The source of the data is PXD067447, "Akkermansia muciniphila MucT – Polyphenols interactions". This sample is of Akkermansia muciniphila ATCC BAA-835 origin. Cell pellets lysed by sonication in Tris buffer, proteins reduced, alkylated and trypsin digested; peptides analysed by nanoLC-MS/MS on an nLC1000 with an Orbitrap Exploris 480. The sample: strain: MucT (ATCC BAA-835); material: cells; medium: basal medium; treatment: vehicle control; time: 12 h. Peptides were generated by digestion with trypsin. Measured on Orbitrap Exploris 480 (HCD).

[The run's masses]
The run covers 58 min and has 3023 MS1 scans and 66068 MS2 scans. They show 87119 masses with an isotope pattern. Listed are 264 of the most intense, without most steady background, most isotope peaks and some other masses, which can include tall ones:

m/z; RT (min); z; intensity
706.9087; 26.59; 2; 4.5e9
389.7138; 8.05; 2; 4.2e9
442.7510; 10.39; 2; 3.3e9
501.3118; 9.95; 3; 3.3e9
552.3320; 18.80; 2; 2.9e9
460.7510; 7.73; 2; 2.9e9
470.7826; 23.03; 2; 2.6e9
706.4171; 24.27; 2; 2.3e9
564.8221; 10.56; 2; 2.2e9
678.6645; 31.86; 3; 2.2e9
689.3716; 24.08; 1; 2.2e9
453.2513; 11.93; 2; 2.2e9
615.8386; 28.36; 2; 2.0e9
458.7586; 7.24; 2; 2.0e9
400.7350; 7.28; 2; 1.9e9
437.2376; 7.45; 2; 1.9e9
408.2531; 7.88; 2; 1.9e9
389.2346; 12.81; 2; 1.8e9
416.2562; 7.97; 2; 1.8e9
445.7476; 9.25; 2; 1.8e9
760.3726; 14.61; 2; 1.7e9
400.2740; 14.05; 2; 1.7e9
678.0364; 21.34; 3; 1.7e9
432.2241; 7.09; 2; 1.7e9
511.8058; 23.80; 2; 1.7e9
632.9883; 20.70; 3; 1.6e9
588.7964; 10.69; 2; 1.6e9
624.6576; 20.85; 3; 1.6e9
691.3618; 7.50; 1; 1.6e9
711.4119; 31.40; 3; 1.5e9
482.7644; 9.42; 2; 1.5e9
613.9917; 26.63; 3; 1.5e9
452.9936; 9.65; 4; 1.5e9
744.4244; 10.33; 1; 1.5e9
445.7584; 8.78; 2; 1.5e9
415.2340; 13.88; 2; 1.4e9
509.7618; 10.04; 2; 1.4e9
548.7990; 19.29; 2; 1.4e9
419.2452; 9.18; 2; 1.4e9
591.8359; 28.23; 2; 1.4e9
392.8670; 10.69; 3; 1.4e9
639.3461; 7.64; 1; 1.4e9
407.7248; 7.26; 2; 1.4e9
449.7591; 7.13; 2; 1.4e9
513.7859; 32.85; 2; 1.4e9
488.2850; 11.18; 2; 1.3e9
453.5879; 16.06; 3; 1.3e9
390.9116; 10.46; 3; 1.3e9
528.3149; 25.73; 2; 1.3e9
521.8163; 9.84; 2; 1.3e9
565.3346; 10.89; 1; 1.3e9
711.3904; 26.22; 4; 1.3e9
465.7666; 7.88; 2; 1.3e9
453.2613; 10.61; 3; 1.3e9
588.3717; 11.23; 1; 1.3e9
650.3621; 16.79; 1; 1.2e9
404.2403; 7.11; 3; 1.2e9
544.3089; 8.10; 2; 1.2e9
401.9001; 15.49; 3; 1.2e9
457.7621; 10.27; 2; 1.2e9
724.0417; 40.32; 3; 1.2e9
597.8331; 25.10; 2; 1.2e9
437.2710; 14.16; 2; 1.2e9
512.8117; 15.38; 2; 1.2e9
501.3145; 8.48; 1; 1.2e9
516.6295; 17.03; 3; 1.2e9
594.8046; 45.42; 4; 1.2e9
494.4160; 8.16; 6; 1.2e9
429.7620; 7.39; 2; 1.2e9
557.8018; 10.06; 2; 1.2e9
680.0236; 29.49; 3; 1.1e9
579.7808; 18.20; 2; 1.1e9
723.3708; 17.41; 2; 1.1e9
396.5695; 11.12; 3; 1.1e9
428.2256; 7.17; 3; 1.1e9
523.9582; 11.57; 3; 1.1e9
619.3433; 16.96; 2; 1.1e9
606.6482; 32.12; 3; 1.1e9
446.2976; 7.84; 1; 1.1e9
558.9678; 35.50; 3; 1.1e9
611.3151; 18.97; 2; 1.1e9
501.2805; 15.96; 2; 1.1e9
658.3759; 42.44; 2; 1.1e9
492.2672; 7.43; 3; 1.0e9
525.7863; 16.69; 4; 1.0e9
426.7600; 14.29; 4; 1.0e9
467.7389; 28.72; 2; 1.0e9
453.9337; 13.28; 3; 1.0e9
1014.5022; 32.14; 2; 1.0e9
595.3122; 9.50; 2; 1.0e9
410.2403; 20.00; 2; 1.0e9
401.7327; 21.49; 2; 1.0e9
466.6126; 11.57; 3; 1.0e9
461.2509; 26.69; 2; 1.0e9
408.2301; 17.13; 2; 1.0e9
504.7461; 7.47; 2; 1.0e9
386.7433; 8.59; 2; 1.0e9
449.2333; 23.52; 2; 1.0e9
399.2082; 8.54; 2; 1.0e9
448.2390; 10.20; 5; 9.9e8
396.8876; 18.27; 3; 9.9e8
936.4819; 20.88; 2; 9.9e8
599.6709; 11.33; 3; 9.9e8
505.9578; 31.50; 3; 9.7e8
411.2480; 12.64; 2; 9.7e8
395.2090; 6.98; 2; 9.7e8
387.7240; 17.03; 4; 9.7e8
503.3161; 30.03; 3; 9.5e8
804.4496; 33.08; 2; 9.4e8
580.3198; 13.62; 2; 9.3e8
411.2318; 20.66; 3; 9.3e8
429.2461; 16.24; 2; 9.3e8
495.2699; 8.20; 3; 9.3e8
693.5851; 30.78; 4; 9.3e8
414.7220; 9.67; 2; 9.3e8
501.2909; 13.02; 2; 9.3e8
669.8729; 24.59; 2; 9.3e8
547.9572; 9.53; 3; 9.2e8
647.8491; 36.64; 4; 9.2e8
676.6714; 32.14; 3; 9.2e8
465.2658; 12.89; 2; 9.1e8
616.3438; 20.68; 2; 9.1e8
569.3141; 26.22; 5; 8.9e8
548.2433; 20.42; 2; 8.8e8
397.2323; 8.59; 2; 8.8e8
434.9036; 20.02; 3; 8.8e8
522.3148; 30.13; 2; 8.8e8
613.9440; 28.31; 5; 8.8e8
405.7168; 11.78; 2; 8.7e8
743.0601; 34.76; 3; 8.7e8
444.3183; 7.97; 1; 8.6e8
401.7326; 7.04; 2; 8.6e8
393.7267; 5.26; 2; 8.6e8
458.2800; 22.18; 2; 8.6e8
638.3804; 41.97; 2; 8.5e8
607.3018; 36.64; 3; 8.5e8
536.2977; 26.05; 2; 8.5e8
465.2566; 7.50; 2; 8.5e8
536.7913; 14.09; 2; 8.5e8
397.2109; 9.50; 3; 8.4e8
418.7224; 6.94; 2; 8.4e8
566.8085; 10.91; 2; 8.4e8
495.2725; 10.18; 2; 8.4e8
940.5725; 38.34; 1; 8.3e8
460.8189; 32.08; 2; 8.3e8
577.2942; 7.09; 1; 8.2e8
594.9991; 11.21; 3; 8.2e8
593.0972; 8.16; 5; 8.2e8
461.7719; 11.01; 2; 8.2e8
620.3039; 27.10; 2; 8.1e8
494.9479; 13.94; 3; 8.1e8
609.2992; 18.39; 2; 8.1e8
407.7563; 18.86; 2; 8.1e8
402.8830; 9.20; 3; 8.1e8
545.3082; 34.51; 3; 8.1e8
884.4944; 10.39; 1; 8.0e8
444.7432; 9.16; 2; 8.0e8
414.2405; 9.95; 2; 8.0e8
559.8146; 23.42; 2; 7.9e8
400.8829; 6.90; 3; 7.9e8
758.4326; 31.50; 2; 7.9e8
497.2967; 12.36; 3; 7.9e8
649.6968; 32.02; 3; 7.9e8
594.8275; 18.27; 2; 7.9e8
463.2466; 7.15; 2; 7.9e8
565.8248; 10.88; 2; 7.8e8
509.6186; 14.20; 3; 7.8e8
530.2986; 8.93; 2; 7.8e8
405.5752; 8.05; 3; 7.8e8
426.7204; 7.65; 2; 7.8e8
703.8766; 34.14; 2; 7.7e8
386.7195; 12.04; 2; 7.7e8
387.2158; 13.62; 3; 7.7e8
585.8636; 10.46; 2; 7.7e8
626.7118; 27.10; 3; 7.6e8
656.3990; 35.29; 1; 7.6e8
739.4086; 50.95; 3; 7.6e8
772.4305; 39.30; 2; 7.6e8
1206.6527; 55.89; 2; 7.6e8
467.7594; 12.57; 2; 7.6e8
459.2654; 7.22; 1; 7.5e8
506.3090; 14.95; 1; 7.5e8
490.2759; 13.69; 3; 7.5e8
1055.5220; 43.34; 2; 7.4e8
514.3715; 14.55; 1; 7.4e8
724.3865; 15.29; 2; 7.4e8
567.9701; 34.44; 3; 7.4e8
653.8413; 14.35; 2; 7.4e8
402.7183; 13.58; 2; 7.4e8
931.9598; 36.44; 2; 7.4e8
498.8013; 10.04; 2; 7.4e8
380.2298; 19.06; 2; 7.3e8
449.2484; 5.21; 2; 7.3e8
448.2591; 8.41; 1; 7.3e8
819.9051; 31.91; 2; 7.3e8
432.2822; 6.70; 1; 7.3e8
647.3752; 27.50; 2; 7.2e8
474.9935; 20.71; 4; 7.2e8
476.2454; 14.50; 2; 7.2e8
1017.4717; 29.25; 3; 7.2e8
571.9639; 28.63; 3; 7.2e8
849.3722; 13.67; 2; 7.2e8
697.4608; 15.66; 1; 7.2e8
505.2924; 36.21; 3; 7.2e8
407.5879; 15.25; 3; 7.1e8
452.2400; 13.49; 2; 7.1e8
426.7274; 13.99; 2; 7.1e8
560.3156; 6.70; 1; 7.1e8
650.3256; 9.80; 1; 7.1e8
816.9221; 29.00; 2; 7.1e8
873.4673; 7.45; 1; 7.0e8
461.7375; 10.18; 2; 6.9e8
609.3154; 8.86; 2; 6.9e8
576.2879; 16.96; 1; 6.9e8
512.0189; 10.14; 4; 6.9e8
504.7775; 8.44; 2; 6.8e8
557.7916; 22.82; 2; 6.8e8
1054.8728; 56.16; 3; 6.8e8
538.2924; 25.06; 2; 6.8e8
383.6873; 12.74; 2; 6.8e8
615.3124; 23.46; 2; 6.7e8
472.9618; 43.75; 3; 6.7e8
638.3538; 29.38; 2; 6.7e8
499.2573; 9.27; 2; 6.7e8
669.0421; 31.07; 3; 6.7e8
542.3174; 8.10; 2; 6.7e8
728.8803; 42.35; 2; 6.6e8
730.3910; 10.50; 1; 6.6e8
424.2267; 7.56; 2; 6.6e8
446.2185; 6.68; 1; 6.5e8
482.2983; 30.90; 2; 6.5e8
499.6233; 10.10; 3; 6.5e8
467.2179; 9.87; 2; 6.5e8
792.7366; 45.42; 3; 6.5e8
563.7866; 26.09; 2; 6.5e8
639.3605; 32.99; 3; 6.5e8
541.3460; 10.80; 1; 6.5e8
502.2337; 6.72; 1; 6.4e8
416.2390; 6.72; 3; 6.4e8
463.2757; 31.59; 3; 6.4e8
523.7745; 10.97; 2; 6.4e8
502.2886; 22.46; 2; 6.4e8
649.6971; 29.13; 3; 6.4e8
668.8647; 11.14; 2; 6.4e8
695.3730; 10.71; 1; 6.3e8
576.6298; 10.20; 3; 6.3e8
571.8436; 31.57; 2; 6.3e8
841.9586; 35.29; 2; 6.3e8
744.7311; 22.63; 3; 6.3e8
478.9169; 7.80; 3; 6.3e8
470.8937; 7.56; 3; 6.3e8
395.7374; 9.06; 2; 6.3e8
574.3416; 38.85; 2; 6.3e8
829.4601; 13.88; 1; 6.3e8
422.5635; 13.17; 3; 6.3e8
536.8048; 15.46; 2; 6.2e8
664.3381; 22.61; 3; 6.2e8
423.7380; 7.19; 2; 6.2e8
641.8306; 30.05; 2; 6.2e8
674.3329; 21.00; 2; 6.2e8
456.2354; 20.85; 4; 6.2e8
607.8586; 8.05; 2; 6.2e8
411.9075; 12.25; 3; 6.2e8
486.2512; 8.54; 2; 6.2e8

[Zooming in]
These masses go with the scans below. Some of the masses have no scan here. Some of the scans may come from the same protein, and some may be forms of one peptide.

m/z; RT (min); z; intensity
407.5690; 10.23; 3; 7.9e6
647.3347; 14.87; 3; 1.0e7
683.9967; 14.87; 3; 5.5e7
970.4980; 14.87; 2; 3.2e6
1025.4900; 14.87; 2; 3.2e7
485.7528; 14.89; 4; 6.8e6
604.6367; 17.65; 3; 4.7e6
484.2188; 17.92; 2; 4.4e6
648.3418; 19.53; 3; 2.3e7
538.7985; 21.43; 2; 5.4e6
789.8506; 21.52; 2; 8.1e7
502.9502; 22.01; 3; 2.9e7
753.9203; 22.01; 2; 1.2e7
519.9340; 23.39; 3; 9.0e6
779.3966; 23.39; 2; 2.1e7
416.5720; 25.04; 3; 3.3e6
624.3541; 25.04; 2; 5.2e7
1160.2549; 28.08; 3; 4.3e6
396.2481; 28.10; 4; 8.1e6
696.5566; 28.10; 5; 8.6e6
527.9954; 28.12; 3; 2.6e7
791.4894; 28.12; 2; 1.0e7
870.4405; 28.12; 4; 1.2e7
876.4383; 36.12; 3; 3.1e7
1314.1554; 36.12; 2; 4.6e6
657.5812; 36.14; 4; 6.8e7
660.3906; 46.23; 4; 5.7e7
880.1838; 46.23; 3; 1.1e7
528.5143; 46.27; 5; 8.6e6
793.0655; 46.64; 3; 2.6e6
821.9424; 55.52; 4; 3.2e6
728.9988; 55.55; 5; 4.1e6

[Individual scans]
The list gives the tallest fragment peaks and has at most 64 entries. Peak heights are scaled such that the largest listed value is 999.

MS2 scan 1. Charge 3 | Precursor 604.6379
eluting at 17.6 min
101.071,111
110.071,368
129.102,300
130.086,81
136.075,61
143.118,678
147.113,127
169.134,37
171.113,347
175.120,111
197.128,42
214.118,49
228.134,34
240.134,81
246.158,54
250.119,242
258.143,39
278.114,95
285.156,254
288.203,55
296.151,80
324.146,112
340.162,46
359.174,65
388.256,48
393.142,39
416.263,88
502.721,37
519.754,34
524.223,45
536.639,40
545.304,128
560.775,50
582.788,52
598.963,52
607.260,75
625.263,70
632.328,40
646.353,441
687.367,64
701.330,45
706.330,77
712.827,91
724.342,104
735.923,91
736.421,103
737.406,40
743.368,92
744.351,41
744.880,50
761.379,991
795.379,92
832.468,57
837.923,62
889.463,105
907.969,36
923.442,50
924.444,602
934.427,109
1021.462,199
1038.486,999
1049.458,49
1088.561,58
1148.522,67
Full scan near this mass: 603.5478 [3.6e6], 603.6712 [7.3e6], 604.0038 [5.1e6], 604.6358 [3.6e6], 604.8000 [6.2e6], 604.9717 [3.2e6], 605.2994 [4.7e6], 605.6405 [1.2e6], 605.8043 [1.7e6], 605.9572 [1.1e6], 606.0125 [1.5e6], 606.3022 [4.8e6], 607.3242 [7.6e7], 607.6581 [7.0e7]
Annotated peaks: y1 147.11, y3 388.26, y5 632.33, y7 889.46, y9 1088.56, y13++ 744.88, y14++ 837.92, b2 324.15, b4 524.22, b6 724.34, b7 795.38, b8 923.44, b12++ 712.83, y1-H2O 129.10, y1-NH3 130.09, y2-NH3 258.14, b5-H2O 607.26, b6-H2O 706.33, a2 296.15, precursor-NH3+++ 598.96, Imm-Q 101.07, Imm-H 110.07
Ranked matches:
  HWEATVAQKEEDLQK (high)
Protein: Capsular exopolysaccharide family (Amuc_1413, B2UKW3)
Probably co-isolated: AVNYDTEQLR [z=2] - b2 171.11, y1 175.12, b3 285.16, y2 288.20, y3 416.26, y4 545.30, y5 646.35, y6 761.38, y7 924.44, y8 1038.49

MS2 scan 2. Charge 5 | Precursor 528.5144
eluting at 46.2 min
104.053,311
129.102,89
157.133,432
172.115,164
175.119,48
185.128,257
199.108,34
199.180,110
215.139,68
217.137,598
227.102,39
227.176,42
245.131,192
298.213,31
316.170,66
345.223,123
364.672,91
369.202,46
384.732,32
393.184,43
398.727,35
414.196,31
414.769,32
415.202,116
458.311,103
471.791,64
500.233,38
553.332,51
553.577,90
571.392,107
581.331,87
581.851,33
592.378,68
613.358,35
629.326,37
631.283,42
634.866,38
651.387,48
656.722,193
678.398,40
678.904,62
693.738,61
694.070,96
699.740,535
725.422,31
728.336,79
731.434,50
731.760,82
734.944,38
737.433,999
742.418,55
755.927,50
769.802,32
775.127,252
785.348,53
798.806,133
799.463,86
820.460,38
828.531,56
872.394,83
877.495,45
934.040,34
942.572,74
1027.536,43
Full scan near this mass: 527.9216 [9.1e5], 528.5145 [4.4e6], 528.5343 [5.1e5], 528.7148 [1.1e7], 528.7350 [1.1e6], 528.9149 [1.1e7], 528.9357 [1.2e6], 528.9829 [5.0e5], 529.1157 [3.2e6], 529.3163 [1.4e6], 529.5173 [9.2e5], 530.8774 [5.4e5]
Annotated peaks: y1 175.12, y3 345.22, y4 458.31, y5 571.39, y7 828.53, y7++ 414.77, y8 942.57, y8++ 471.79, y10++ 592.38, y12++ 678.40, y13++ 734.94, y17+++ 656.72, y18+++ 699.74, y19+++ 737.43, y20+++ 775.13, y21+++ 798.81, b2 245.13, b3 316.17, a2 217.14, internal-LA-CO 157.13, internal-LA 185.13, internal-LL-CO 199.18, internal-LL 227.18, internal-LAL 298.21, Imm-M 104.05, y12++ M+1 678.90
Ranked matches:
  MLALLETERILGDKLNKELIGLR (high)
Protein: Capsular exopolysaccharide family (Amuc_1413, B2UKW3)

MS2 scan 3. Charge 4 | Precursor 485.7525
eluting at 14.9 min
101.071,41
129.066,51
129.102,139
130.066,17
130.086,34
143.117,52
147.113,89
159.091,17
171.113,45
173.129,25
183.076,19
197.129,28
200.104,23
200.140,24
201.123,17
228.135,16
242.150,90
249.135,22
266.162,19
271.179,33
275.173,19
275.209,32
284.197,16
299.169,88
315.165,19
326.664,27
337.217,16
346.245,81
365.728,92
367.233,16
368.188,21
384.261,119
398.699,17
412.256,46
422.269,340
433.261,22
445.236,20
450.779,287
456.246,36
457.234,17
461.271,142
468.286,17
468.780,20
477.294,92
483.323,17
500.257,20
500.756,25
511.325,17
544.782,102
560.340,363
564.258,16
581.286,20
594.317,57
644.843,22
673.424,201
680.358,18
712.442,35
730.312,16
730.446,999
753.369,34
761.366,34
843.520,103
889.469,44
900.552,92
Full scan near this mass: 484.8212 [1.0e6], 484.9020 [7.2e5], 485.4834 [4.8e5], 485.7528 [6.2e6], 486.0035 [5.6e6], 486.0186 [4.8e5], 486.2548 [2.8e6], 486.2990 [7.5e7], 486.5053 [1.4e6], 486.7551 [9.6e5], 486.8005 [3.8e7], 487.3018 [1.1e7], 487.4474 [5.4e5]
Annotated peaks: y1 147.11, y2 275.17, y6 761.37, y7 889.47, y7++ 445.24, y9++ 544.78, y10++ 594.32, y11++ 644.84, y12++ 680.36, b2 266.16, b4 581.29, b5++ 326.66, b6 753.37, y1-H2O 129.10, y1-NH3 130.09, y8-H2O++ 500.26, y8-NH3++ 500.76, b2-NH3 249.14, b4-NH3 564.26, b6-H2O++ 368.19, Imm-Q 101.07, Imm-W 159.09
Ranked matches:
  KHWEATVAQKEEDLQK (fairly high)
Protein: Capsular exopolysaccharide family (Amuc_1413, B2UKW3)
Probably co-isolated: AGLGLVDAKK [z=2] - b2 129.07, b3 242.15, y2 275.21, y3 346.25, b5 412.26, y4 461.27, b6 511.33, y5 560.34, y6 673.42, y7 730.45, y9 900.55

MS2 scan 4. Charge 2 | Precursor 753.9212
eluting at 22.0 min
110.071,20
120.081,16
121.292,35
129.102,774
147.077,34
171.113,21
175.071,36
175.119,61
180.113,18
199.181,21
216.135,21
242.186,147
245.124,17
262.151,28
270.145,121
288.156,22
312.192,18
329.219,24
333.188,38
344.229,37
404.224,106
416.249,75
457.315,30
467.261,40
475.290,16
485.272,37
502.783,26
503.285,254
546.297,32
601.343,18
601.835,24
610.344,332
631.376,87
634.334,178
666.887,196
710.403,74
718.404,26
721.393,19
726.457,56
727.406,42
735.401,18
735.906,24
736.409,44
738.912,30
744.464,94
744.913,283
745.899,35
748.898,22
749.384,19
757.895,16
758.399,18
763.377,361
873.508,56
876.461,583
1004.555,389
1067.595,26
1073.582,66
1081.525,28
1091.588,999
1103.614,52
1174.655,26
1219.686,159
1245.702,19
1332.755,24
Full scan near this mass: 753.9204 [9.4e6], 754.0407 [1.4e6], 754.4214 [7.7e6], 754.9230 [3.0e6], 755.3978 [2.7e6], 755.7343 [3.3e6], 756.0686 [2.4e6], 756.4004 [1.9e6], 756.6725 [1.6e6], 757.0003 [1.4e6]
Annotated peaks: y1 175.12, y2 262.15, y3 333.19, y4 404.22, y6 634.33, y7 763.38, y8 876.46, y10 1091.59, y10++ 546.30, y11 1219.69, y11++ 610.34, y12 1332.76, y12++ 666.89, y13++ 710.40, b2 175.07, b3 288.16, b4 416.25, b5 503.29, b6 631.38, b7 744.46, b8 873.51, b9 1004.56, b10 1103.61, b11 1174.66, y2-NH3 245.12, y10-H2O 1073.58, y11-H2O++ 601.34, y11-NH3++ 601.84, b3-H2O 270.15, b5-H2O 485.27, b7-H2O 726.46, a2 147.08, a5 475.29, precursor-H2O++ 744.91, internal-VA 171.11, internal-KS 216.14, internal-LK 242.19, internal-SLK 329.22, internal-KSK 344.23, internal-LKSK 457.32
Ranked matches:
  SSLKSKLEMVAASR (high)
Protein: Capsular exopolysaccharide family (Amuc_1413, B2UKW3)

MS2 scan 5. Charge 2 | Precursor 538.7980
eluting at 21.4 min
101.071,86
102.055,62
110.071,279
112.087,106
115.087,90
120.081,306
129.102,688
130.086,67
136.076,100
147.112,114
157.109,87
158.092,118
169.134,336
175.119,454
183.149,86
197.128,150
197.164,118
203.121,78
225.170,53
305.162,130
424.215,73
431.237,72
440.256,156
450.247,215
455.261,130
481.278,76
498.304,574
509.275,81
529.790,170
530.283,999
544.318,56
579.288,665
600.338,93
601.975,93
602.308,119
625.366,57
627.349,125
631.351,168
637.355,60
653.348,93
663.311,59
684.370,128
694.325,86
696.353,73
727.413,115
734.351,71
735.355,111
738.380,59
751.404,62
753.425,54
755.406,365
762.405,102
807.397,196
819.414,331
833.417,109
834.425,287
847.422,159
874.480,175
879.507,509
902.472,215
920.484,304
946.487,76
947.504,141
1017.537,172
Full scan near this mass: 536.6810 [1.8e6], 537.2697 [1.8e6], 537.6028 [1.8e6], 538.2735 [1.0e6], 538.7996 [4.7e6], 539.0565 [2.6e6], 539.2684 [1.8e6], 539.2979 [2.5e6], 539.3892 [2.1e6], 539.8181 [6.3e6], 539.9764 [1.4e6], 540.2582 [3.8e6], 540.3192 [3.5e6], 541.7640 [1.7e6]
Annotated peaks: y1 175.12, y4 450.25, y5 579.29, y7 807.40, y8 920.48, b4 498.30, b5 627.35, b6 684.37, b7 755.41, b8 902.47, y1-H2O 157.11, y1-NH3 158.09, y2-NH3 305.16, b4-NH3 481.28, b7-NH3 738.38, a7 727.41, a8 874.48, precursor-H2O++ 529.79, precursor-NH3++ 530.28, Imm-E 102.06, Imm-R-NH3 112.09, Imm-F 120.08
Ranked matches:
  RLLDEGAFR (high)
Protein: Zinc/iron-chelating domain-containing protein (CXT95_04555, A0AAX0WQK2)

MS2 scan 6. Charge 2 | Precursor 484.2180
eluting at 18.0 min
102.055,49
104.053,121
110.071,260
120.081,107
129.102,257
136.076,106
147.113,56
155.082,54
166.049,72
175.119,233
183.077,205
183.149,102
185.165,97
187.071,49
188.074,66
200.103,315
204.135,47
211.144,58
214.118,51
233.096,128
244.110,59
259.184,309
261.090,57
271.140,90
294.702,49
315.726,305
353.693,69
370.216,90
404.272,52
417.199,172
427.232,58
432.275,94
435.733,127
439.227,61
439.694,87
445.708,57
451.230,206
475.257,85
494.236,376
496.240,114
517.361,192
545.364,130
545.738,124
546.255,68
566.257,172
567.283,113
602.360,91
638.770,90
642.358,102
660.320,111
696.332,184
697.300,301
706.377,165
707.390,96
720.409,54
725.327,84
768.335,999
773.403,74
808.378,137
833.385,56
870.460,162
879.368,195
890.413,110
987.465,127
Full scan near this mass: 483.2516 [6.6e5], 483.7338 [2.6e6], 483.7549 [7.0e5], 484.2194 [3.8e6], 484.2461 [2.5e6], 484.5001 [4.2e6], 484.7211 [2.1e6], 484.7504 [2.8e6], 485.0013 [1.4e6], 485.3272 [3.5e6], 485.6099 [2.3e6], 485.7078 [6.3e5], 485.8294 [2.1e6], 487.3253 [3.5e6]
Annotated peaks: y1 175.12, y3 451.23, y4 566.26, y5 697.30, y6 768.34, b2 200.10, b3 271.14, y7-NH3 879.37, y7-H2O++ 439.69, b2-NH3 183.08, Imm-E 102.06, Imm-M 104.05, Imm-F 120.08
Ranked matches:
  AQAMDFER (high)
Protein: Capsular exopolysaccharide family (Amuc_1413, B2UKW3)

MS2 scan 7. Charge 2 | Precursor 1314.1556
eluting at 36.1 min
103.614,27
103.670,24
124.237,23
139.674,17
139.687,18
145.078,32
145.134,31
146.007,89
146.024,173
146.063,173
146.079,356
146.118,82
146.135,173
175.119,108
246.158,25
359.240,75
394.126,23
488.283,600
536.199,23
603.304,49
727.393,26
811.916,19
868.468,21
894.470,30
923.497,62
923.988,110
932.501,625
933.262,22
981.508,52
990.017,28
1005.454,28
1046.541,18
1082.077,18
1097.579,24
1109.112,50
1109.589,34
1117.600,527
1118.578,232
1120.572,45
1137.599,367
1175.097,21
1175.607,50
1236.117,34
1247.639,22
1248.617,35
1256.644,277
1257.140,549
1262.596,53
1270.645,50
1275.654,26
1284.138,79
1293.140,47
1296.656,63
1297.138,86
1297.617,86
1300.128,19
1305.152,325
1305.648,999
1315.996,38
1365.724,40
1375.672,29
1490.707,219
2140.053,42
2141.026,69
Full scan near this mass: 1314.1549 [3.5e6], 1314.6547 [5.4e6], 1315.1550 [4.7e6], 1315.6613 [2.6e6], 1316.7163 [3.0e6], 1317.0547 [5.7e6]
Annotated peaks: y1 175.12, y2 246.16, y3 359.24, y4 488.28, y5 603.30, y7 894.47, y9 1137.60, y11 1365.72, y13++ 811.92, y14++ 868.47, y15++ 932.50, y16++ 990.02, y17++ 1046.54, y18++ 1082.08, y19++ 1117.60, y20++ 1175.10, y21++ 1256.64, b3 394.13, b5 536.20, b9 1005.45, b11 1262.60, b12 1375.67, b13 1490.71, b18 2140.05, y9-NH3 1120.57, y15-H2O++ 923.50, y15-NH3++ 923.99, y16-NH3++ 981.51, y21-H2O++ 1247.64, precursor-H2O++ 1305.15, precursor-NH3++ 1305.65, y20++ M+1 1175.61, y21++ M+1 1257.14
Ranked matches:
  DYDAALDQLKELDSRYKDEIAR (high)
Protein: Capsular exopolysaccharide family (Amuc_1413, B2UKW3)

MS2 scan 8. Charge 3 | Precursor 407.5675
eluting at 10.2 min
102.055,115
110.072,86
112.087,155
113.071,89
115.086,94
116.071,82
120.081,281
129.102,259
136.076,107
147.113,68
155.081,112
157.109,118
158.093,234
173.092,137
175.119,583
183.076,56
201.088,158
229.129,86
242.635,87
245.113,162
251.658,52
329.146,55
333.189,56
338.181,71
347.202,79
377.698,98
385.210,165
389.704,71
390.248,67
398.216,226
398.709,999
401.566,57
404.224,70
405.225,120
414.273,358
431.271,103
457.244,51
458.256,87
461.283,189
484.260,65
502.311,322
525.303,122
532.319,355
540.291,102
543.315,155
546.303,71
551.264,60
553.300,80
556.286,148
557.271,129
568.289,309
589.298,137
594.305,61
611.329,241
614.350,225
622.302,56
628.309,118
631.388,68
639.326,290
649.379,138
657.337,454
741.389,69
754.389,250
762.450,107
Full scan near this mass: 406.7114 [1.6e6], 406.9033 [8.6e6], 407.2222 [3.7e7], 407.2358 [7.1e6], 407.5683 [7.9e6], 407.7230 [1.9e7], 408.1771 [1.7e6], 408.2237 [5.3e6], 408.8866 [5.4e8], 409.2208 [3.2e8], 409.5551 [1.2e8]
Annotated peaks: y1 147.11, y3 390.25, y4 461.28, y5 532.32, y6 631.39, b4 458.26, b5 589.30, y1-H2O 129.10, b7-H2O 741.39, Imm-E 102.06, Imm-R-NH3 112.09
Ranked matches:
  SKLEMVAASRK as its M+1 isotope (fairly high)
Protein: Capsular exopolysaccharide family (Amuc_1413, B2UKW3)

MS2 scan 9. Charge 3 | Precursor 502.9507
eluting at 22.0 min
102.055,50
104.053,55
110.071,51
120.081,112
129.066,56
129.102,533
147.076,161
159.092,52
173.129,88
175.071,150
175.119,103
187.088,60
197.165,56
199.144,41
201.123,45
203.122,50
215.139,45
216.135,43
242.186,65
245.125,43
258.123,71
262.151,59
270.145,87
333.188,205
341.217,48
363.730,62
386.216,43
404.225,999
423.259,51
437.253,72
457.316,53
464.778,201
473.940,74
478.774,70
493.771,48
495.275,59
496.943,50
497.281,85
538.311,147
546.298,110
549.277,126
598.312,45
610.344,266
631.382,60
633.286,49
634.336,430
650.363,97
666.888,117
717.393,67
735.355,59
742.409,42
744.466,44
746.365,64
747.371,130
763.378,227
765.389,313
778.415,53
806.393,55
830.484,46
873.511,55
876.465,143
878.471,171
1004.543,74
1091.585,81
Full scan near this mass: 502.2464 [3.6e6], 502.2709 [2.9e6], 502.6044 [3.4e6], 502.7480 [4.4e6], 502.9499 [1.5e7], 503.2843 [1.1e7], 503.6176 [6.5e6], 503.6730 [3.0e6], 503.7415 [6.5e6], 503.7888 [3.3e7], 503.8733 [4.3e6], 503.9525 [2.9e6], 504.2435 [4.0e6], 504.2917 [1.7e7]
Same neutral mass as scan 4, at another charge and at about the same time. Recurring here: scan 4's y4, y6, y7, y8, y10, y10++, y11++ and y12++.
Annotated peaks: y1 175.12, y2 262.15, y3 333.19, y4 404.23, y6 634.34, y7 763.38, y8 876.47, y10 1091.59, y10++ 546.30, y11++ 610.34, y12++ 666.89, y13+++ 473.94, b2 175.07, b6 631.38, b7 744.47, b8 873.51, b8++ 437.25, b9 1004.54, y2-NH3 245.13, y4-H2O 386.22, b3-H2O 270.15, b7-H2O++ 363.73, b9-H2O++ 493.77, a2 147.08, precursor-H2O+++ 496.94, internal-SL-CO 173.13, internal-SL 201.12, internal-KS 216.14, internal-LK 242.19, internal-LKSK 457.32, Imm-E 102.06, Imm-M 104.05, precursor-H2O+++ M+1 497.28
Ranked matches:
  SSLKSKLEMVAASR (high)
Protein: Capsular exopolysaccharide family (Amuc_1413, B2UKW3)

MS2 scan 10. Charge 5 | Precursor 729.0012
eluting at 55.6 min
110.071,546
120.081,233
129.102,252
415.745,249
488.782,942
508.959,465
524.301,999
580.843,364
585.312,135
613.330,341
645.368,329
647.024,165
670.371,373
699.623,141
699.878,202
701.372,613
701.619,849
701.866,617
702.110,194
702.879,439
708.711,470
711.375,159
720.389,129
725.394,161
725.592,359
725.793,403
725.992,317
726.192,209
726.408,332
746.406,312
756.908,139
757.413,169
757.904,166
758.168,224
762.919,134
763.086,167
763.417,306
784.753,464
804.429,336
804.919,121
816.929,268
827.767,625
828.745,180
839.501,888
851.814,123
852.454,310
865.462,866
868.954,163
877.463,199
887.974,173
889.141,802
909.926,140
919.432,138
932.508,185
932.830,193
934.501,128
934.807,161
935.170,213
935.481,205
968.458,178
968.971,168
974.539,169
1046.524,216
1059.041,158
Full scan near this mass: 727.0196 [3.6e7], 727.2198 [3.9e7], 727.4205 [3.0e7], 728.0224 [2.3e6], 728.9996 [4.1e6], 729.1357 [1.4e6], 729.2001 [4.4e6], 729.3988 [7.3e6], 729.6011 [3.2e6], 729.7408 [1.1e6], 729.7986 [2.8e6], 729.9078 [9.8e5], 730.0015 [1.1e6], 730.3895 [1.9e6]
Annotated peaks: y7++ 415.75, y14++ 762.92, y14+++ 508.96, y17++ 877.46, y17+++ 585.31, y20+++ 670.37, y21+++ 708.71, y22+++ 746.41, y23+++ 784.75, y24+++ 827.77, y25+++ 865.46, y26+++ 889.14, y27+++ 934.81, b5 613.33, b6 726.41, b7 839.50, b8++ 488.78, b9++ 524.30, b10++ 580.84, b11++ 645.37, b12++ 702.88, b14++ 816.93, b15++ 852.45, b16++ 887.97, b20++ 1059.04, y17-NH3++ 868.95, precursor-H2O^5 725.39, precursor-NH3^5 725.59, Imm-H 110.07, precursor-NH3^5 M+1 725.79, precursor-NH3^5 M+2 725.99, precursor-NH3^5 M+3 726.19
Ranked matches:
  REVIDLIHALEDIDAALGGDGAARLPEAVERLSR (fairly high)
Protein: Zinc/iron-chelating domain-containing protein (CXT95_04555, A0AAX0WQK2)

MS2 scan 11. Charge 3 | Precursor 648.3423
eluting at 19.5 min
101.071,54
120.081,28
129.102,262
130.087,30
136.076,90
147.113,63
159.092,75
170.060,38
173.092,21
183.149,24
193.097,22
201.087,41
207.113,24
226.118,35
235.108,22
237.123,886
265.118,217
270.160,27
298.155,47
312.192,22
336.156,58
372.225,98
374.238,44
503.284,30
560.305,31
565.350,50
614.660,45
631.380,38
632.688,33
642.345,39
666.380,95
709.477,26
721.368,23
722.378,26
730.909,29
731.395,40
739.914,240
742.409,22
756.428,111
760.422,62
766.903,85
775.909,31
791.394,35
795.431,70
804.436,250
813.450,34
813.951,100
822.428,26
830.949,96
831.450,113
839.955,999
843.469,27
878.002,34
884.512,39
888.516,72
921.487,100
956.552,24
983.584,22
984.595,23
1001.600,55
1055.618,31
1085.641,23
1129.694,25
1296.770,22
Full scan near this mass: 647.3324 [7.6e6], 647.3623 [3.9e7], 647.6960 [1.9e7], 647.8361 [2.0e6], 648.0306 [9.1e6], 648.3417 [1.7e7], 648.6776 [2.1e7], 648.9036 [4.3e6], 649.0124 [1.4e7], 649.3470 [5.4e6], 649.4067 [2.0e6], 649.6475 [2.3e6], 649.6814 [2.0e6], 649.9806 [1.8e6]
Annotated peaks: y1 147.11, y3 374.24, y4 503.28, y5 631.38, y6 760.42, y7 888.52, y8 1001.60, y9 1129.69, y9++ 565.35, y11++ 666.38, y12++ 739.91, y13++ 804.44, y14++ 839.96, y14+++ 560.31, y15++ 921.49, y15+++ 614.66, b2 265.12, b3 336.16, y1-H2O 129.10, y1-NH3 130.09, y6-H2O 742.41, y8-H2O 983.58, y12-H2O++ 730.91, y12-NH3++ 731.40, y13-H2O++ 795.43, y14-H2O++ 830.95, a2 237.12, precursor-H2O+++ 642.35, internal-AE-CO 173.09, internal-AE 201.09, internal-YA-CO 207.11, internal-YA 235.11, Imm-F 120.08, Imm-Y 136.08, y14-H2O++ M+1 831.45, y8-H2O M+1 984.60
Ranked matches:
  TYAEFSDKLKEKENLK (high)
Protein: Capsular exopolysaccharide family (Amuc_1413, B2UKW3)

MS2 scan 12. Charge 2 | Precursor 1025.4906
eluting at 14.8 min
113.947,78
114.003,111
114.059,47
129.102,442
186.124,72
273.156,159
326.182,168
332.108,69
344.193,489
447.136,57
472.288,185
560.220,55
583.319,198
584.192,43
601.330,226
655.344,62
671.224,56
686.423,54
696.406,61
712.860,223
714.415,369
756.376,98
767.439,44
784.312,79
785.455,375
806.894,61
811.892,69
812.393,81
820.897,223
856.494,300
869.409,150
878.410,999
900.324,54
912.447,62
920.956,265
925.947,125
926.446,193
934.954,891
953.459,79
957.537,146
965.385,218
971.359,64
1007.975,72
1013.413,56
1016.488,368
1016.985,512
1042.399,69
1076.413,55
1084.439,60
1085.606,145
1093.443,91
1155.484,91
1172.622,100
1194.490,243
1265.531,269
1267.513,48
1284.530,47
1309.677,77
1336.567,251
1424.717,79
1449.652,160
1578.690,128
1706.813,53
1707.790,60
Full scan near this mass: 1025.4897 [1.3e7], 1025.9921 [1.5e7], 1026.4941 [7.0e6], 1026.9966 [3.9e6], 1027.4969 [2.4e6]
Annotated peaks: y8 965.39, y9 1093.44, y10 1194.49, y11 1265.53, y12 1336.57, y13 1449.65, y14 1578.69, y17++ 953.46, b3 273.16, b4 344.19, b5 472.29, b6 601.33, b7 714.42, b8 785.46, b9 856.49, b10 957.54, b11 1085.61, b12 1172.62, b13 1309.68, b13++ 655.34, b14 1424.72, b14++ 712.86, b15++ 756.38, b16++ 820.90, b17++ 878.41, b18++ 934.95, y9-NH3 1076.41, b4-H2O 326.18, b6-H2O 583.32, b7-H2O 696.41, b8-H2O 767.44, b16-H2O++ 811.89, b16-NH3++ 812.39, b17-H2O++ 869.41, b18-H2O++ 925.95, b18-NH3++ 926.45, a7 686.42, precursor-H2O++ 1016.49, precursor-NH3++ 1016.99, internal-GK 186.12, internal-DSE 332.11, internal-DSED 447.14
Ranked matches:
  SGKAKELAATQSHDSEDLY (high)
Protein: Capsular exopolysaccharide family (Amuc_1413, B2UKW3)

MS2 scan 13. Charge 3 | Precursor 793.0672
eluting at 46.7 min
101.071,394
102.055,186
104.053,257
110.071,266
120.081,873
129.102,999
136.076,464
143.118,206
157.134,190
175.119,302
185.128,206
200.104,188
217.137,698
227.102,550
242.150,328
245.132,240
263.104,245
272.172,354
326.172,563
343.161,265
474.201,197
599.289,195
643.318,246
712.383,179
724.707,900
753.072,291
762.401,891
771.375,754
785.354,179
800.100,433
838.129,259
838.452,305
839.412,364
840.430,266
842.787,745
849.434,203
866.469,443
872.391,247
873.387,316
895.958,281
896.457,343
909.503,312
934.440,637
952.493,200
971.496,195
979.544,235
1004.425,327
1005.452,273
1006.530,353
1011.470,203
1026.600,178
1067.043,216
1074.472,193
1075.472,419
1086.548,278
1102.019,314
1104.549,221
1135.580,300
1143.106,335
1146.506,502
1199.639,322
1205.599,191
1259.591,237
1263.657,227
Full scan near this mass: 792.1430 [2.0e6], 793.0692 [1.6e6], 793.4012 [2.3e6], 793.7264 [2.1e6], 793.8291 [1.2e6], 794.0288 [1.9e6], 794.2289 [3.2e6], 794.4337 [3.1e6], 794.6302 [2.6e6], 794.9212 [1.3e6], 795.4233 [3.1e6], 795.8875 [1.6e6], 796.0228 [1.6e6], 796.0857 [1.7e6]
Annotated peaks: nothing assigned
Ranked matches: unidentified

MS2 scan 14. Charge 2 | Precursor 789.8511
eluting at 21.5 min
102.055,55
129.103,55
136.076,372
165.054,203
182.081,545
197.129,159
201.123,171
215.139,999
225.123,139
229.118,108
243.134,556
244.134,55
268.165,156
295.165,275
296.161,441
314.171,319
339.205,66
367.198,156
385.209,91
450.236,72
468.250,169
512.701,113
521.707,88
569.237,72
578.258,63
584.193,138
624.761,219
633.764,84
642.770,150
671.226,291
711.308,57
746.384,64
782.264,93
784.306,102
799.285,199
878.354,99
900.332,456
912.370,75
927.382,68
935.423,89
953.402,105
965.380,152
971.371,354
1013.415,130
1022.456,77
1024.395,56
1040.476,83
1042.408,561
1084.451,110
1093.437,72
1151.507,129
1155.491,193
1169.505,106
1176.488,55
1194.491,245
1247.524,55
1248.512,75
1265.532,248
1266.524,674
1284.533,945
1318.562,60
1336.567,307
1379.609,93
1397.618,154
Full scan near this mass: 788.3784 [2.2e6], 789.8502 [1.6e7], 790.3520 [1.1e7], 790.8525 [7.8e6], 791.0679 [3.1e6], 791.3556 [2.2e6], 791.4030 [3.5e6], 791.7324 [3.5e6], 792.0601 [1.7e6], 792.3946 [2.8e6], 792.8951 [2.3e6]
Compared with scan 12, this peptide measures about 471.28 Da lighter. Recurring here: scan 12's y8, y9, y10, y11 and y12. Moved by the same mass, divided by the ion's charge: scan 12's b7 to 243.13 (b2 here), b8 to 314.17 (b3 here), b9 to 385.21 (b4 here), b17++ to 642.77 (b12++ here).
Annotated peaks: y1 182.08, y2 295.17, y7 878.35, y8 965.38, y9 1093.44, y10 1194.49, y11 1265.53, y12 1336.57, b2 243.13, b3 314.17, b4 385.21, b11 1169.51, b12 1284.53, b12++ 642.77, b13 1397.62, y10-H2O 1176.49, y11-H2O 1247.52, y11-NH3 1248.51, y12-H2O 1318.56, b2-H2O 225.12, b3-H2O 296.16, b4-H2O 367.20, b5-H2O 468.25, b9-H2O 935.42, b10-H2O 1022.46, b12-H2O 1266.52, b12-H2O++ 633.76, b13-H2O 1379.61, a1 102.06, a2 215.14, internal-DL-CO 201.12, internal-DL 229.12, Imm-Y 136.08
Ranked matches:
  ELAATQSHDSEDLY (high)
Protein: Capsular exopolysaccharide family (Amuc_1413, B2UKW3)

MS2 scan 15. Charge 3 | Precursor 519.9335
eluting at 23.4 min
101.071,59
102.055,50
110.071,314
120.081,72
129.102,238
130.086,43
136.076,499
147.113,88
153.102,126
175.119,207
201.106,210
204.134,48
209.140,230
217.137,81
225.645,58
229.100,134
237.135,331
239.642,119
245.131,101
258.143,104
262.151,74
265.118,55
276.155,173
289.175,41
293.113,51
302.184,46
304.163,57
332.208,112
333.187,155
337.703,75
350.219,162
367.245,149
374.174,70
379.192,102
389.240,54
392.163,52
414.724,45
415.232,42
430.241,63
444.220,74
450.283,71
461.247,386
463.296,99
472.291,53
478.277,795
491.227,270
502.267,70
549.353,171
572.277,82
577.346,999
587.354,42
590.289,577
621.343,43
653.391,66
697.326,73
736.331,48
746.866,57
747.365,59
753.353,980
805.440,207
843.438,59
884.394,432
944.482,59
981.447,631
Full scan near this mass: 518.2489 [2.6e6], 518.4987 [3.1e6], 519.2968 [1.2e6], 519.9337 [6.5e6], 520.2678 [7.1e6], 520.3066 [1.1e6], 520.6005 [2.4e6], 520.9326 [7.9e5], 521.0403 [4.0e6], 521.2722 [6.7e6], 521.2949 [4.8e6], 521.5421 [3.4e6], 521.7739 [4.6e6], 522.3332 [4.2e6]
Annotated peaks: y1 175.12, y2 262.15, y3 333.19, y4 461.25, y5 590.29, y6 753.35, y7 884.39, y8 981.45, y8++ 491.23, b2 237.14, b3 350.22, b4 478.28, b4++ 239.64, b5 577.35, b5++ 289.18, b6++ 337.70, b7 805.44, y4-NH3 444.22, y5-H2O 572.28, y6-NH3 736.33, b3-H2O 332.21, a2 209.14, a4 450.28, a5 549.35, internal-PM-CO 201.11, internal-PM 229.10, internal-YE-CO 265.12, internal-YE 293.11, internal-PMY 392.16, Imm-Q 101.07, Imm-E 102.06, Imm-H 110.07, Imm-Y 136.08
Ranked matches:
  HVLQVPMYEQASR (high)
Protein: Capsular exopolysaccharide family (Amuc_1413, B2UKW3)

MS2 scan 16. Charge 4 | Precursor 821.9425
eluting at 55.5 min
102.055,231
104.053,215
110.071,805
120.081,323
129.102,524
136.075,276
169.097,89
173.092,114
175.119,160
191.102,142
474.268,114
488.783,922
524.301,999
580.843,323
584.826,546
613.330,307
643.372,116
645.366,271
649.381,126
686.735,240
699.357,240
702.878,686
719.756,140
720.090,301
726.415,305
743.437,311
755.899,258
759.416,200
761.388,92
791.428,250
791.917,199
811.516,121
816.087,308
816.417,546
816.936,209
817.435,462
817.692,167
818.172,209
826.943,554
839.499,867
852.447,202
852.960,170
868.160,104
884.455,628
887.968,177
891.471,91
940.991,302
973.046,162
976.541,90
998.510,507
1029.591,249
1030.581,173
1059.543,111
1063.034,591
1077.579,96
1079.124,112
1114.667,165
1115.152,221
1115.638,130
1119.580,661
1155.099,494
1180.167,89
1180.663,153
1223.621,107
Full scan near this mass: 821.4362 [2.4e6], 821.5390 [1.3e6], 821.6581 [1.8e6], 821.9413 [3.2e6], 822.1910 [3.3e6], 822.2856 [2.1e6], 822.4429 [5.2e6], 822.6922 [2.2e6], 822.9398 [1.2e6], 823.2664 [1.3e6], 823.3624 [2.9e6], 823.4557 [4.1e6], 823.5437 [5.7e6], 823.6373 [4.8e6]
Compared with scan 10, this peptide measures about 356.23 Da lighter. Shared peaks include scan 10's b8++, b9++, b10++, b11++, b12++, b14++, b15++ and b16++. Moved by the same mass, divided by the ion's charge: that scan's y17++ to 699.36 (y14++ here).
Annotated peaks: y1 175.12, y4 474.27, y11++ 584.83, y14++ 699.36, y15++ 755.90, y16++ 791.43, y17++ 826.94, y18++ 884.46, y19++ 940.99, y20++ 998.51, y21++ 1063.03, y22++ 1119.58, y23++ 1155.10, y24++ 1223.62, y24+++ 816.09, y26+++ 891.47, b5 613.33, b6 726.42, b7 839.50, b8++ 488.78, b9++ 524.30, b10++ 580.84, b11++ 645.37, b12++ 702.88, b13++ 759.42, b14++ 816.94, b15++ 852.45, b16++ 887.97, b9-H2O 1029.59, b9-NH3 1030.58, precursor-H2O++++ 817.44, Imm-E 102.06, Imm-H 110.07, y24+++ M+1 816.42, precursor-H2O++++ M+1 817.69
Ranked matches:
  REVIDLIHALEDIDAALGGDGAARLPEAVER (fairly high)
Protein: Zinc/iron-chelating domain-containing protein (CXT95_04555, A0AAX0WQK2)

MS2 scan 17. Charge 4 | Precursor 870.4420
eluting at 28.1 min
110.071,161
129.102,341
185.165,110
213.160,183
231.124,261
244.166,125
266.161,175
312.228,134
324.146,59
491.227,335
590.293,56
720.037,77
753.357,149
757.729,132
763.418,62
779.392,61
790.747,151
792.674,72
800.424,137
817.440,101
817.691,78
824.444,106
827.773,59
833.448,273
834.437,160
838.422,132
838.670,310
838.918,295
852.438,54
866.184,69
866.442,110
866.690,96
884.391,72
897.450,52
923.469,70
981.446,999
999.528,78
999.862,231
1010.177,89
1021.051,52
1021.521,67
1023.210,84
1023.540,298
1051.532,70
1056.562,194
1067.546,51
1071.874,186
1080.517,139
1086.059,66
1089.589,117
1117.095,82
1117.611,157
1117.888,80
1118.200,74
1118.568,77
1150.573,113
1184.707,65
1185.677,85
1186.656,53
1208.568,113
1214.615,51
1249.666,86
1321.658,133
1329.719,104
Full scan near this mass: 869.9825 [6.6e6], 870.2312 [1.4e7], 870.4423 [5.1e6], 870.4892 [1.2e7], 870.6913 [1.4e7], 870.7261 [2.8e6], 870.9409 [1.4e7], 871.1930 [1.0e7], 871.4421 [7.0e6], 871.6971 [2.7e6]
Against scan 3, the neutral mass is about 1538.76 Da heavier. Shared peaks include scan 3's b2 and b6. Shifted by that mass, divided by the ion's charge: scan 3's y7++ to 1214.62 (y20++ here).
Annotated peaks: y4++ 231.12, y5 590.29, y7 884.39, y8 981.45, y8++ 491.23, y9 1080.52, y10 1208.57, y11 1321.66, y13++ 779.39, y17++ 1021.52, y18++ 1086.06, y19++ 1150.57, y20++ 1214.62, y27+++ 1071.87, y28++++ 838.42, b2 266.16, b6 753.36, b7 852.44, b8 923.47, b9 1051.53, b15++ 897.45, b18+++ 720.04, b19+++ 757.73, b20+++ 800.42, b21++ 1249.67, b21+++ 833.45, b7-H2O 834.44, a7 824.44, a9 1023.54, precursor-NH3++++ 866.18, internal-VL-CO 185.17, internal-VL 213.16, internal-HW 324.15, Imm-H 110.07, y28++++ M+1 838.67, y28++++ M+2 838.92, precursor-NH3++++ M+1 866.44, precursor-NH3++++ M+2 866.69
Ranked matches:
  KHWEATVAQKEEDLQKHVLQVPMYEQASR (high)
Protein: Capsular exopolysaccharide family (Amuc_1413, B2UKW3)

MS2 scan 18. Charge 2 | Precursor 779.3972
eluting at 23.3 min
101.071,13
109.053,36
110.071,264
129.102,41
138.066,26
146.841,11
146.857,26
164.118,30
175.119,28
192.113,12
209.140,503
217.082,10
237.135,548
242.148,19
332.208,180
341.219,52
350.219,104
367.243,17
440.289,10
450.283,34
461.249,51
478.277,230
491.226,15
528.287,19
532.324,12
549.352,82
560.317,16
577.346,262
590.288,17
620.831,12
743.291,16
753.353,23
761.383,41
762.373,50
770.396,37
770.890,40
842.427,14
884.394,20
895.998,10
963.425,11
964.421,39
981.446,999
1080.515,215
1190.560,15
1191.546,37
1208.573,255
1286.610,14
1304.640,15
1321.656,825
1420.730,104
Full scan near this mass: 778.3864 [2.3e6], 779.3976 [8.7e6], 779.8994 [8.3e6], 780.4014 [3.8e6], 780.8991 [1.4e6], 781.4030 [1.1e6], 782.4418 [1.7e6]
Same neutral mass as scan 15, in a different charge state and at about the same time. Shared peaks include that scan's b5, y1, y4, y5, y6, y7, y8 and y8++.
Annotated peaks: y1 175.12, y4 461.25, y5 590.29, y6 753.35, y7 884.39, y8 981.45, y8++ 491.23, y9 1080.52, y10 1208.57, y11 1321.66, y12 1420.73, b2 237.14, b3 350.22, b4 478.28, b5 577.35, y8-NH3 964.42, y10-H2O 1190.56, y10-NH3 1191.55, y11-NH3 1304.64, b3-H2O 332.21, b5-NH3 560.32, a2 209.14, a4 450.28, a5 549.35, precursor-H2O++ 770.40, precursor-NH3++ 770.89, internal-LQ 242.15, internal-VLQ 341.22, internal-VLQV 440.29, Imm-Q 101.07, Imm-H 110.07
Ranked matches:
  HVLQVPMYEQASR (high)
Protein: Capsular exopolysaccharide family (Amuc_1413, B2UKW3)

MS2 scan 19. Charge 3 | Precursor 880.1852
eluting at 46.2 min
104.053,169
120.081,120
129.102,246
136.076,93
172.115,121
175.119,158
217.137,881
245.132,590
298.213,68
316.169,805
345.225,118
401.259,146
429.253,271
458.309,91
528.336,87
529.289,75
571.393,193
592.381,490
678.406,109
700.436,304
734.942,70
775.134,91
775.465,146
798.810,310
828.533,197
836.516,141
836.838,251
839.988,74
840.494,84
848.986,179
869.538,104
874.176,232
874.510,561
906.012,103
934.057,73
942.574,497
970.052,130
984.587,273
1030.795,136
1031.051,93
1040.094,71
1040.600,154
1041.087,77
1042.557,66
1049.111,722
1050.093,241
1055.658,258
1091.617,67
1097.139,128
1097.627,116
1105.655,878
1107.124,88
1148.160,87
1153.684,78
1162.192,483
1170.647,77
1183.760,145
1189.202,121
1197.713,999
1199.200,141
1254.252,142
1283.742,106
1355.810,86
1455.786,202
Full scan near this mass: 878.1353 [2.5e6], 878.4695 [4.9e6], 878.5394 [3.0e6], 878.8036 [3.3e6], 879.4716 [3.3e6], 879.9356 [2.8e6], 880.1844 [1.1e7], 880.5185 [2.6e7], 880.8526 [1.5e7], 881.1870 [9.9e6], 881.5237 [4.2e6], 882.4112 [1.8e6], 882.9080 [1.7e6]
Same neutral mass as scan 2, at another charge and at about the same time. The peaks in common include scan 2's y5, y7, y8, y10++, y12++, y13++, y20+++ and y21+++.
Annotated peaks: y1 175.12, y3 345.23, y4 458.31, y5 571.39, y6 700.44, y7 828.53, y8 942.57, y9 1055.66, y9++ 528.34, y10 1183.76, y10++ 592.38, y12 1355.81, y12++ 678.41, y13++ 734.94, y15++ 869.54, y16++ 934.06, y17++ 984.59, y18++ 1049.11, y19++ 1105.66, y20++ 1162.19, y20+++ 775.13, y21++ 1197.71, y21+++ 798.81, y22++ 1254.25, b2 245.13, b3 316.17, b4 429.25, b9++ 529.29, b10 1170.65, b11 1283.74, b13 1455.79, b15++ 848.99, b16++ 906.01, b17++ 970.05, y18-H2O++ 1040.09, y18-NH3++ 1040.60, y19-NH3++ 1097.14, y20-NH3++ 1153.68, y21-NH3++ 1189.20, b15-H2O++ 839.99, a2 217.14, a4 401.26, precursor-H2O+++ 874.18, precursor-NH3+++ 874.51, internal-LAL 298.21, Imm-M 104.05, y20+++ M+1 775.47, b15-H2O++ M+1 840.49
Ranked matches:
  MLALLETERILGDKLNKELIGLR (high)
Protein: Capsular exopolysaccharide family (Amuc_1413, B2UKW3)

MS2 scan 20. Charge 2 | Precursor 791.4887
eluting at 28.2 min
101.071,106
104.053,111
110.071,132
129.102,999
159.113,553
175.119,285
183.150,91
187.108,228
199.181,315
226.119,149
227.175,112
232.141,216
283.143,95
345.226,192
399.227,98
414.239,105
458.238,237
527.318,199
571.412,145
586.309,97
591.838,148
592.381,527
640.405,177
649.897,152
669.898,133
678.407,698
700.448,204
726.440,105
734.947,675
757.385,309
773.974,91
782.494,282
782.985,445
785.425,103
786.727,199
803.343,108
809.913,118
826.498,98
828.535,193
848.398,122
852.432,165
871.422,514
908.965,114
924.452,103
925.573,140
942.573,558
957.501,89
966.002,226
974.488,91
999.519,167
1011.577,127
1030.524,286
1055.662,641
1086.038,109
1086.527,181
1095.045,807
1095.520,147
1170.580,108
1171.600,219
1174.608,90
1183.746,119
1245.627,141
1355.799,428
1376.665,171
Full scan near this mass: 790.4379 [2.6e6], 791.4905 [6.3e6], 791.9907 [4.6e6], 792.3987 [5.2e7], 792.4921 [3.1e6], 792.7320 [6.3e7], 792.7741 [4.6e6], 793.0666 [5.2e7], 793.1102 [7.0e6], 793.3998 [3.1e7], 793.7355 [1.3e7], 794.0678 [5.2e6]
Relative to scan 19, this peptide measures about 1056.57 Da lighter. Recurring here: scan 19's y7, y8, y9, y10, y10++, y12, y12++ and y13++. Moved by the same mass: scan 19's b11 to 227.18 (b2 here).
Annotated peaks: y1 175.12, y3 345.23, y6 700.45, y7 828.54, y8 942.57, y9 1055.66, y10 1183.75, y10++ 592.38, y11++ 649.90, y12 1355.80, y12++ 678.41, y13++ 734.95, b2 227.18, b4 399.23, b5 527.32, b6 640.41, b9 1011.58, y12-NH3++ 669.90, y13-NH3++ 726.44, a2 199.18, precursor-H2O++ 782.49, precursor-NH3++ 782.99, internal-LGDK 414.24
Ranked matches:
  ILGDKLNKELIGLR (high)
Protein: Capsular exopolysaccharide family (Amuc_1413, B2UKW3)
Probably co-isolated: SVEENLARFQAMKNGEIPEGR [z=3] - b2 187.11, y2 232.14, y4 458.24, y7 757.39, y9 999.52, b11 1245.63, b12 1376.67

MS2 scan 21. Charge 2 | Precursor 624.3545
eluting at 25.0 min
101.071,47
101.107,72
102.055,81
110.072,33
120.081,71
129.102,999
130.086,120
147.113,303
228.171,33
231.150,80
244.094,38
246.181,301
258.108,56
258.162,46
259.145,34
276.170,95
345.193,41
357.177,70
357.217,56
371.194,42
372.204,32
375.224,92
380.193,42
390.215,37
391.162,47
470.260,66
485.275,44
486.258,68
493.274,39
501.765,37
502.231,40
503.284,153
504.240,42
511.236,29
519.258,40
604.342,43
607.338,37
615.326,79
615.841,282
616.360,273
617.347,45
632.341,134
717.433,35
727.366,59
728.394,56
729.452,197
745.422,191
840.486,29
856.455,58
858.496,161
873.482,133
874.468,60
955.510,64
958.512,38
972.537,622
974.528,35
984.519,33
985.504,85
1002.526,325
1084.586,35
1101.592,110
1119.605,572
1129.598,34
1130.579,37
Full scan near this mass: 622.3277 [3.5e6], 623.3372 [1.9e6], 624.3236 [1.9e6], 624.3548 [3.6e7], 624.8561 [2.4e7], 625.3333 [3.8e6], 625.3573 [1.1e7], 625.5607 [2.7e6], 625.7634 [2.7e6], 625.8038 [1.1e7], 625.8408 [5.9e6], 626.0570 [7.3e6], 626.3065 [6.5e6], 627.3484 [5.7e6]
Annotated peaks: y1 147.11, y2 246.18, y3 375.22, y4 503.28, y5 616.36, y6 729.45, y7 858.50, y8 972.54, y9 1119.61, b2 276.17, b3 390.22, b4 519.26, b5 632.34, b6 745.42, b7 873.48, b8 1002.53, b8++ 501.77, b9 1101.59, y1-H2O 129.10, y1-NH3 130.09, y2-H2O 228.17, y3-H2O 357.22, y4-H2O 485.28, y4-NH3 486.26, y7-H2O 840.49, y8-NH3 955.51, b2-H2O 258.16, b2-NH3 259.15, b3-H2O 372.20, b4-NH3 502.23, b6-NH3 728.39, b7-NH3 856.46, b8-H2O 984.52, b8-NH3 985.50, a1 101.11, a5 604.34, a6 717.43, a8 974.53, precursor-NH3++ 615.84, internal-NE 244.09, internal-QE 258.11, internal-NEL 357.18, internal-LQE 371.19, internal-FNE 391.16, internal-NELL 470.26, Imm-Q 101.07, Imm-E 102.06, Imm-F 120.08
Ranked matches:
  KFNELLQEVK (high)
Protein: Capsular exopolysaccharide family (Amuc_1413, B2UKW3)

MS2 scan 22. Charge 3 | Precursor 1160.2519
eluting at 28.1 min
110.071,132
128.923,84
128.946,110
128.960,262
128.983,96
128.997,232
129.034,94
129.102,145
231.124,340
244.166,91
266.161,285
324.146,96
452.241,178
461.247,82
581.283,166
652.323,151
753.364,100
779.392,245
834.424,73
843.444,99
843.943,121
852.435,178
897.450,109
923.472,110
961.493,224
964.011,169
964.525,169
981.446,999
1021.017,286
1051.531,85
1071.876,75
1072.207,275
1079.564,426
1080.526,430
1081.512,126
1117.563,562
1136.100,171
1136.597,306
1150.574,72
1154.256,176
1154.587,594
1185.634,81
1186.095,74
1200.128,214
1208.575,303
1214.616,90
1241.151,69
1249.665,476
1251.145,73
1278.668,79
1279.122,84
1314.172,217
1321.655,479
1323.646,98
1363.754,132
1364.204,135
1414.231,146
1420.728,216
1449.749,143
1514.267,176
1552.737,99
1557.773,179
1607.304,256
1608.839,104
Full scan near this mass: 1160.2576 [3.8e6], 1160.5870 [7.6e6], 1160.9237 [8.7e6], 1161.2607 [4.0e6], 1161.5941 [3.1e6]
The same neutral mass as scan 17, in a different charge state and at about the same time. Shared peaks include scan 17's y8, y9, y10, y11, y13++, y19++, y20++ and y27+++.
Annotated peaks: y4 461.25, y4++ 231.12, y8 981.45, y9 1080.53, y10 1208.58, y11 1321.66, y12 1420.73, y13 1557.77, y13++ 779.39, y14++ 843.44, y16++ 964.01, y19++ 1150.57, y20++ 1214.62, y22++ 1314.17, y24++ 1414.23, y25++ 1449.75, y26++ 1514.27, y27++ 1607.30, y27+++ 1071.88, y28+++ 1117.56, b2 266.16, b3 452.24, b4 581.28, b5 652.32, b6 753.36, b7 852.44, b8 923.47, b9 1051.53, b13 1552.74, b15++ 897.45, b16++ 961.49, b18++ 1079.56, b19++ 1136.10, b20++ 1200.13, b21++ 1249.67, b7-H2O 834.42, b17-H2O++ 1021.02, b21-NH3++ 1241.15, precursor-H2O+++ 1154.26, precursor-NH3+++ 1154.59, internal-HW 324.15, Imm-H 110.07, y14++ M+1 843.94, y27+++ M+1 1072.21, b19++ M+1 1136.60
Ranked matches:
  KHWEATVAQKEEDLQKHVLQVPMYEQASR (fairly high)
Protein: Capsular exopolysaccharide family (Amuc_1413, B2UKW3)

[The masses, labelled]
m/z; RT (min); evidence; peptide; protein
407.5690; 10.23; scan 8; SKLEMVAASRK as its M+1 isotope; Capsular exopolysaccharide family (B2UKW3)
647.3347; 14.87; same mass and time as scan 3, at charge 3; KHWEATVAQKEEDLQK; Capsular exopolysaccharide family (B2UKW3)
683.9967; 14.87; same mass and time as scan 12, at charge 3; SGKAKELAATQSHDSEDLY; Capsular exopolysaccharide family (B2UKW3)
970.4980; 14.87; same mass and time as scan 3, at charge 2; KHWEATVAQKEEDLQK; Capsular exopolysaccharide family (B2UKW3)
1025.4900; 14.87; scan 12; SGKAKELAATQSHDSEDLY; Capsular exopolysaccharide family (B2UKW3)
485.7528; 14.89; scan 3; KHWEATVAQKEEDLQK; Capsular exopolysaccharide family (B2UKW3)
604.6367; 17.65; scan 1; HWEATVAQKEEDLQK; Capsular exopolysaccharide family (B2UKW3)
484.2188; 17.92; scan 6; AQAMDFER; Capsular exopolysaccharide family (B2UKW3)
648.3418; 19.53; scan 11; TYAEFSDKLKEKENLK; Capsular exopolysaccharide family (B2UKW3)
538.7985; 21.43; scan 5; RLLDEGAFR; Zinc/iron-chelating domain-containing protein (A0AAX0WQK2)
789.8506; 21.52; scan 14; ELAATQSHDSEDLY; Capsular exopolysaccharide family (B2UKW3)
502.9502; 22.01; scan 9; SSLKSKLEMVAASR; Capsular exopolysaccharide family (B2UKW3)
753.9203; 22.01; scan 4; SSLKSKLEMVAASR; Capsular exopolysaccharide family (B2UKW3)
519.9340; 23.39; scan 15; HVLQVPMYEQASR; Capsular exopolysaccharide family (B2UKW3)
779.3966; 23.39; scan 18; HVLQVPMYEQASR; Capsular exopolysaccharide family (B2UKW3)
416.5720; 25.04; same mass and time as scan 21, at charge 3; KFNELLQEVK; Capsular exopolysaccharide family (B2UKW3)
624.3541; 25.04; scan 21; KFNELLQEVK; Capsular exopolysaccharide family (B2UKW3)
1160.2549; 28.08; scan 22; KHWEATVAQKEEDLQKHVLQVPMYEQASR; Capsular exopolysaccharide family (B2UKW3)
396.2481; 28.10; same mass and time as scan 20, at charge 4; ILGDKLNKELIGLR; Capsular exopolysaccharide family (B2UKW3)
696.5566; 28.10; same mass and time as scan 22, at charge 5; KHWEATVAQKEEDLQKHVLQVPMYEQASR; Capsular exopolysaccharide family (B2UKW3)
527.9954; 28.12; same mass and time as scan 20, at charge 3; ILGDKLNKELIGLR; Capsular exopolysaccharide family (B2UKW3)
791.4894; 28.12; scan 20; ILGDKLNKELIGLR; Capsular exopolysaccharide family (B2UKW3)
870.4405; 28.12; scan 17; KHWEATVAQKEEDLQKHVLQVPMYEQASR; Capsular exopolysaccharide family (B2UKW3)
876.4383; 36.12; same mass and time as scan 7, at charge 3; DYDAALDQLKELDSRYKDEIAR; Capsular exopolysaccharide family (B2UKW3)
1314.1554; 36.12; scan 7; DYDAALDQLKELDSRYKDEIAR; Capsular exopolysaccharide family (B2UKW3)
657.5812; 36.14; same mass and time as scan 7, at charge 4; DYDAALDQLKELDSRYKDEIAR; Capsular exopolysaccharide family (B2UKW3)
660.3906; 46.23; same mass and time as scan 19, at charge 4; MLALLETERILGDKLNKELIGLR; Capsular exopolysaccharide family (B2UKW3)
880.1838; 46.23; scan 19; MLALLETERILGDKLNKELIGLR; Capsular exopolysaccharide family (B2UKW3)
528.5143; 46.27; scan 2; MLALLETERILGDKLNKELIGLR; Capsular exopolysaccharide family (B2UKW3)
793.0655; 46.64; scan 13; not assigned; -
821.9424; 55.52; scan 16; REVIDLIHALEDIDAALGGDGAARLPEAVER; Zinc/iron-chelating domain-containing protein (A0AAX0WQK2)
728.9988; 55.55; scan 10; REVIDLIHALEDIDAALGGDGAARLPEAVERLSR; Zinc/iron-chelating domain-containing protein (A0AAX0WQK2)

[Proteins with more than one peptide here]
- Scans 1, 2, 3, 4, 6, 7, 8, 9, 11, 12, 14, 15, 17, 18, 19, 20, 21 and 22: 14 peptides of Capsular exopolysaccharide family (Amuc_1413, B2UKW3). These scans cover residues 234-241, 284-299, 310-397, 603-612 and 717-735 of its 735 residues.
- Scans 5, 10 and 16: 3 peptides of Zinc/iron-chelating domain-containing protein (CXT95_04555, A0AAX0WQK2). These scans cover residues 26-34 and 122-155 of its 166 residues.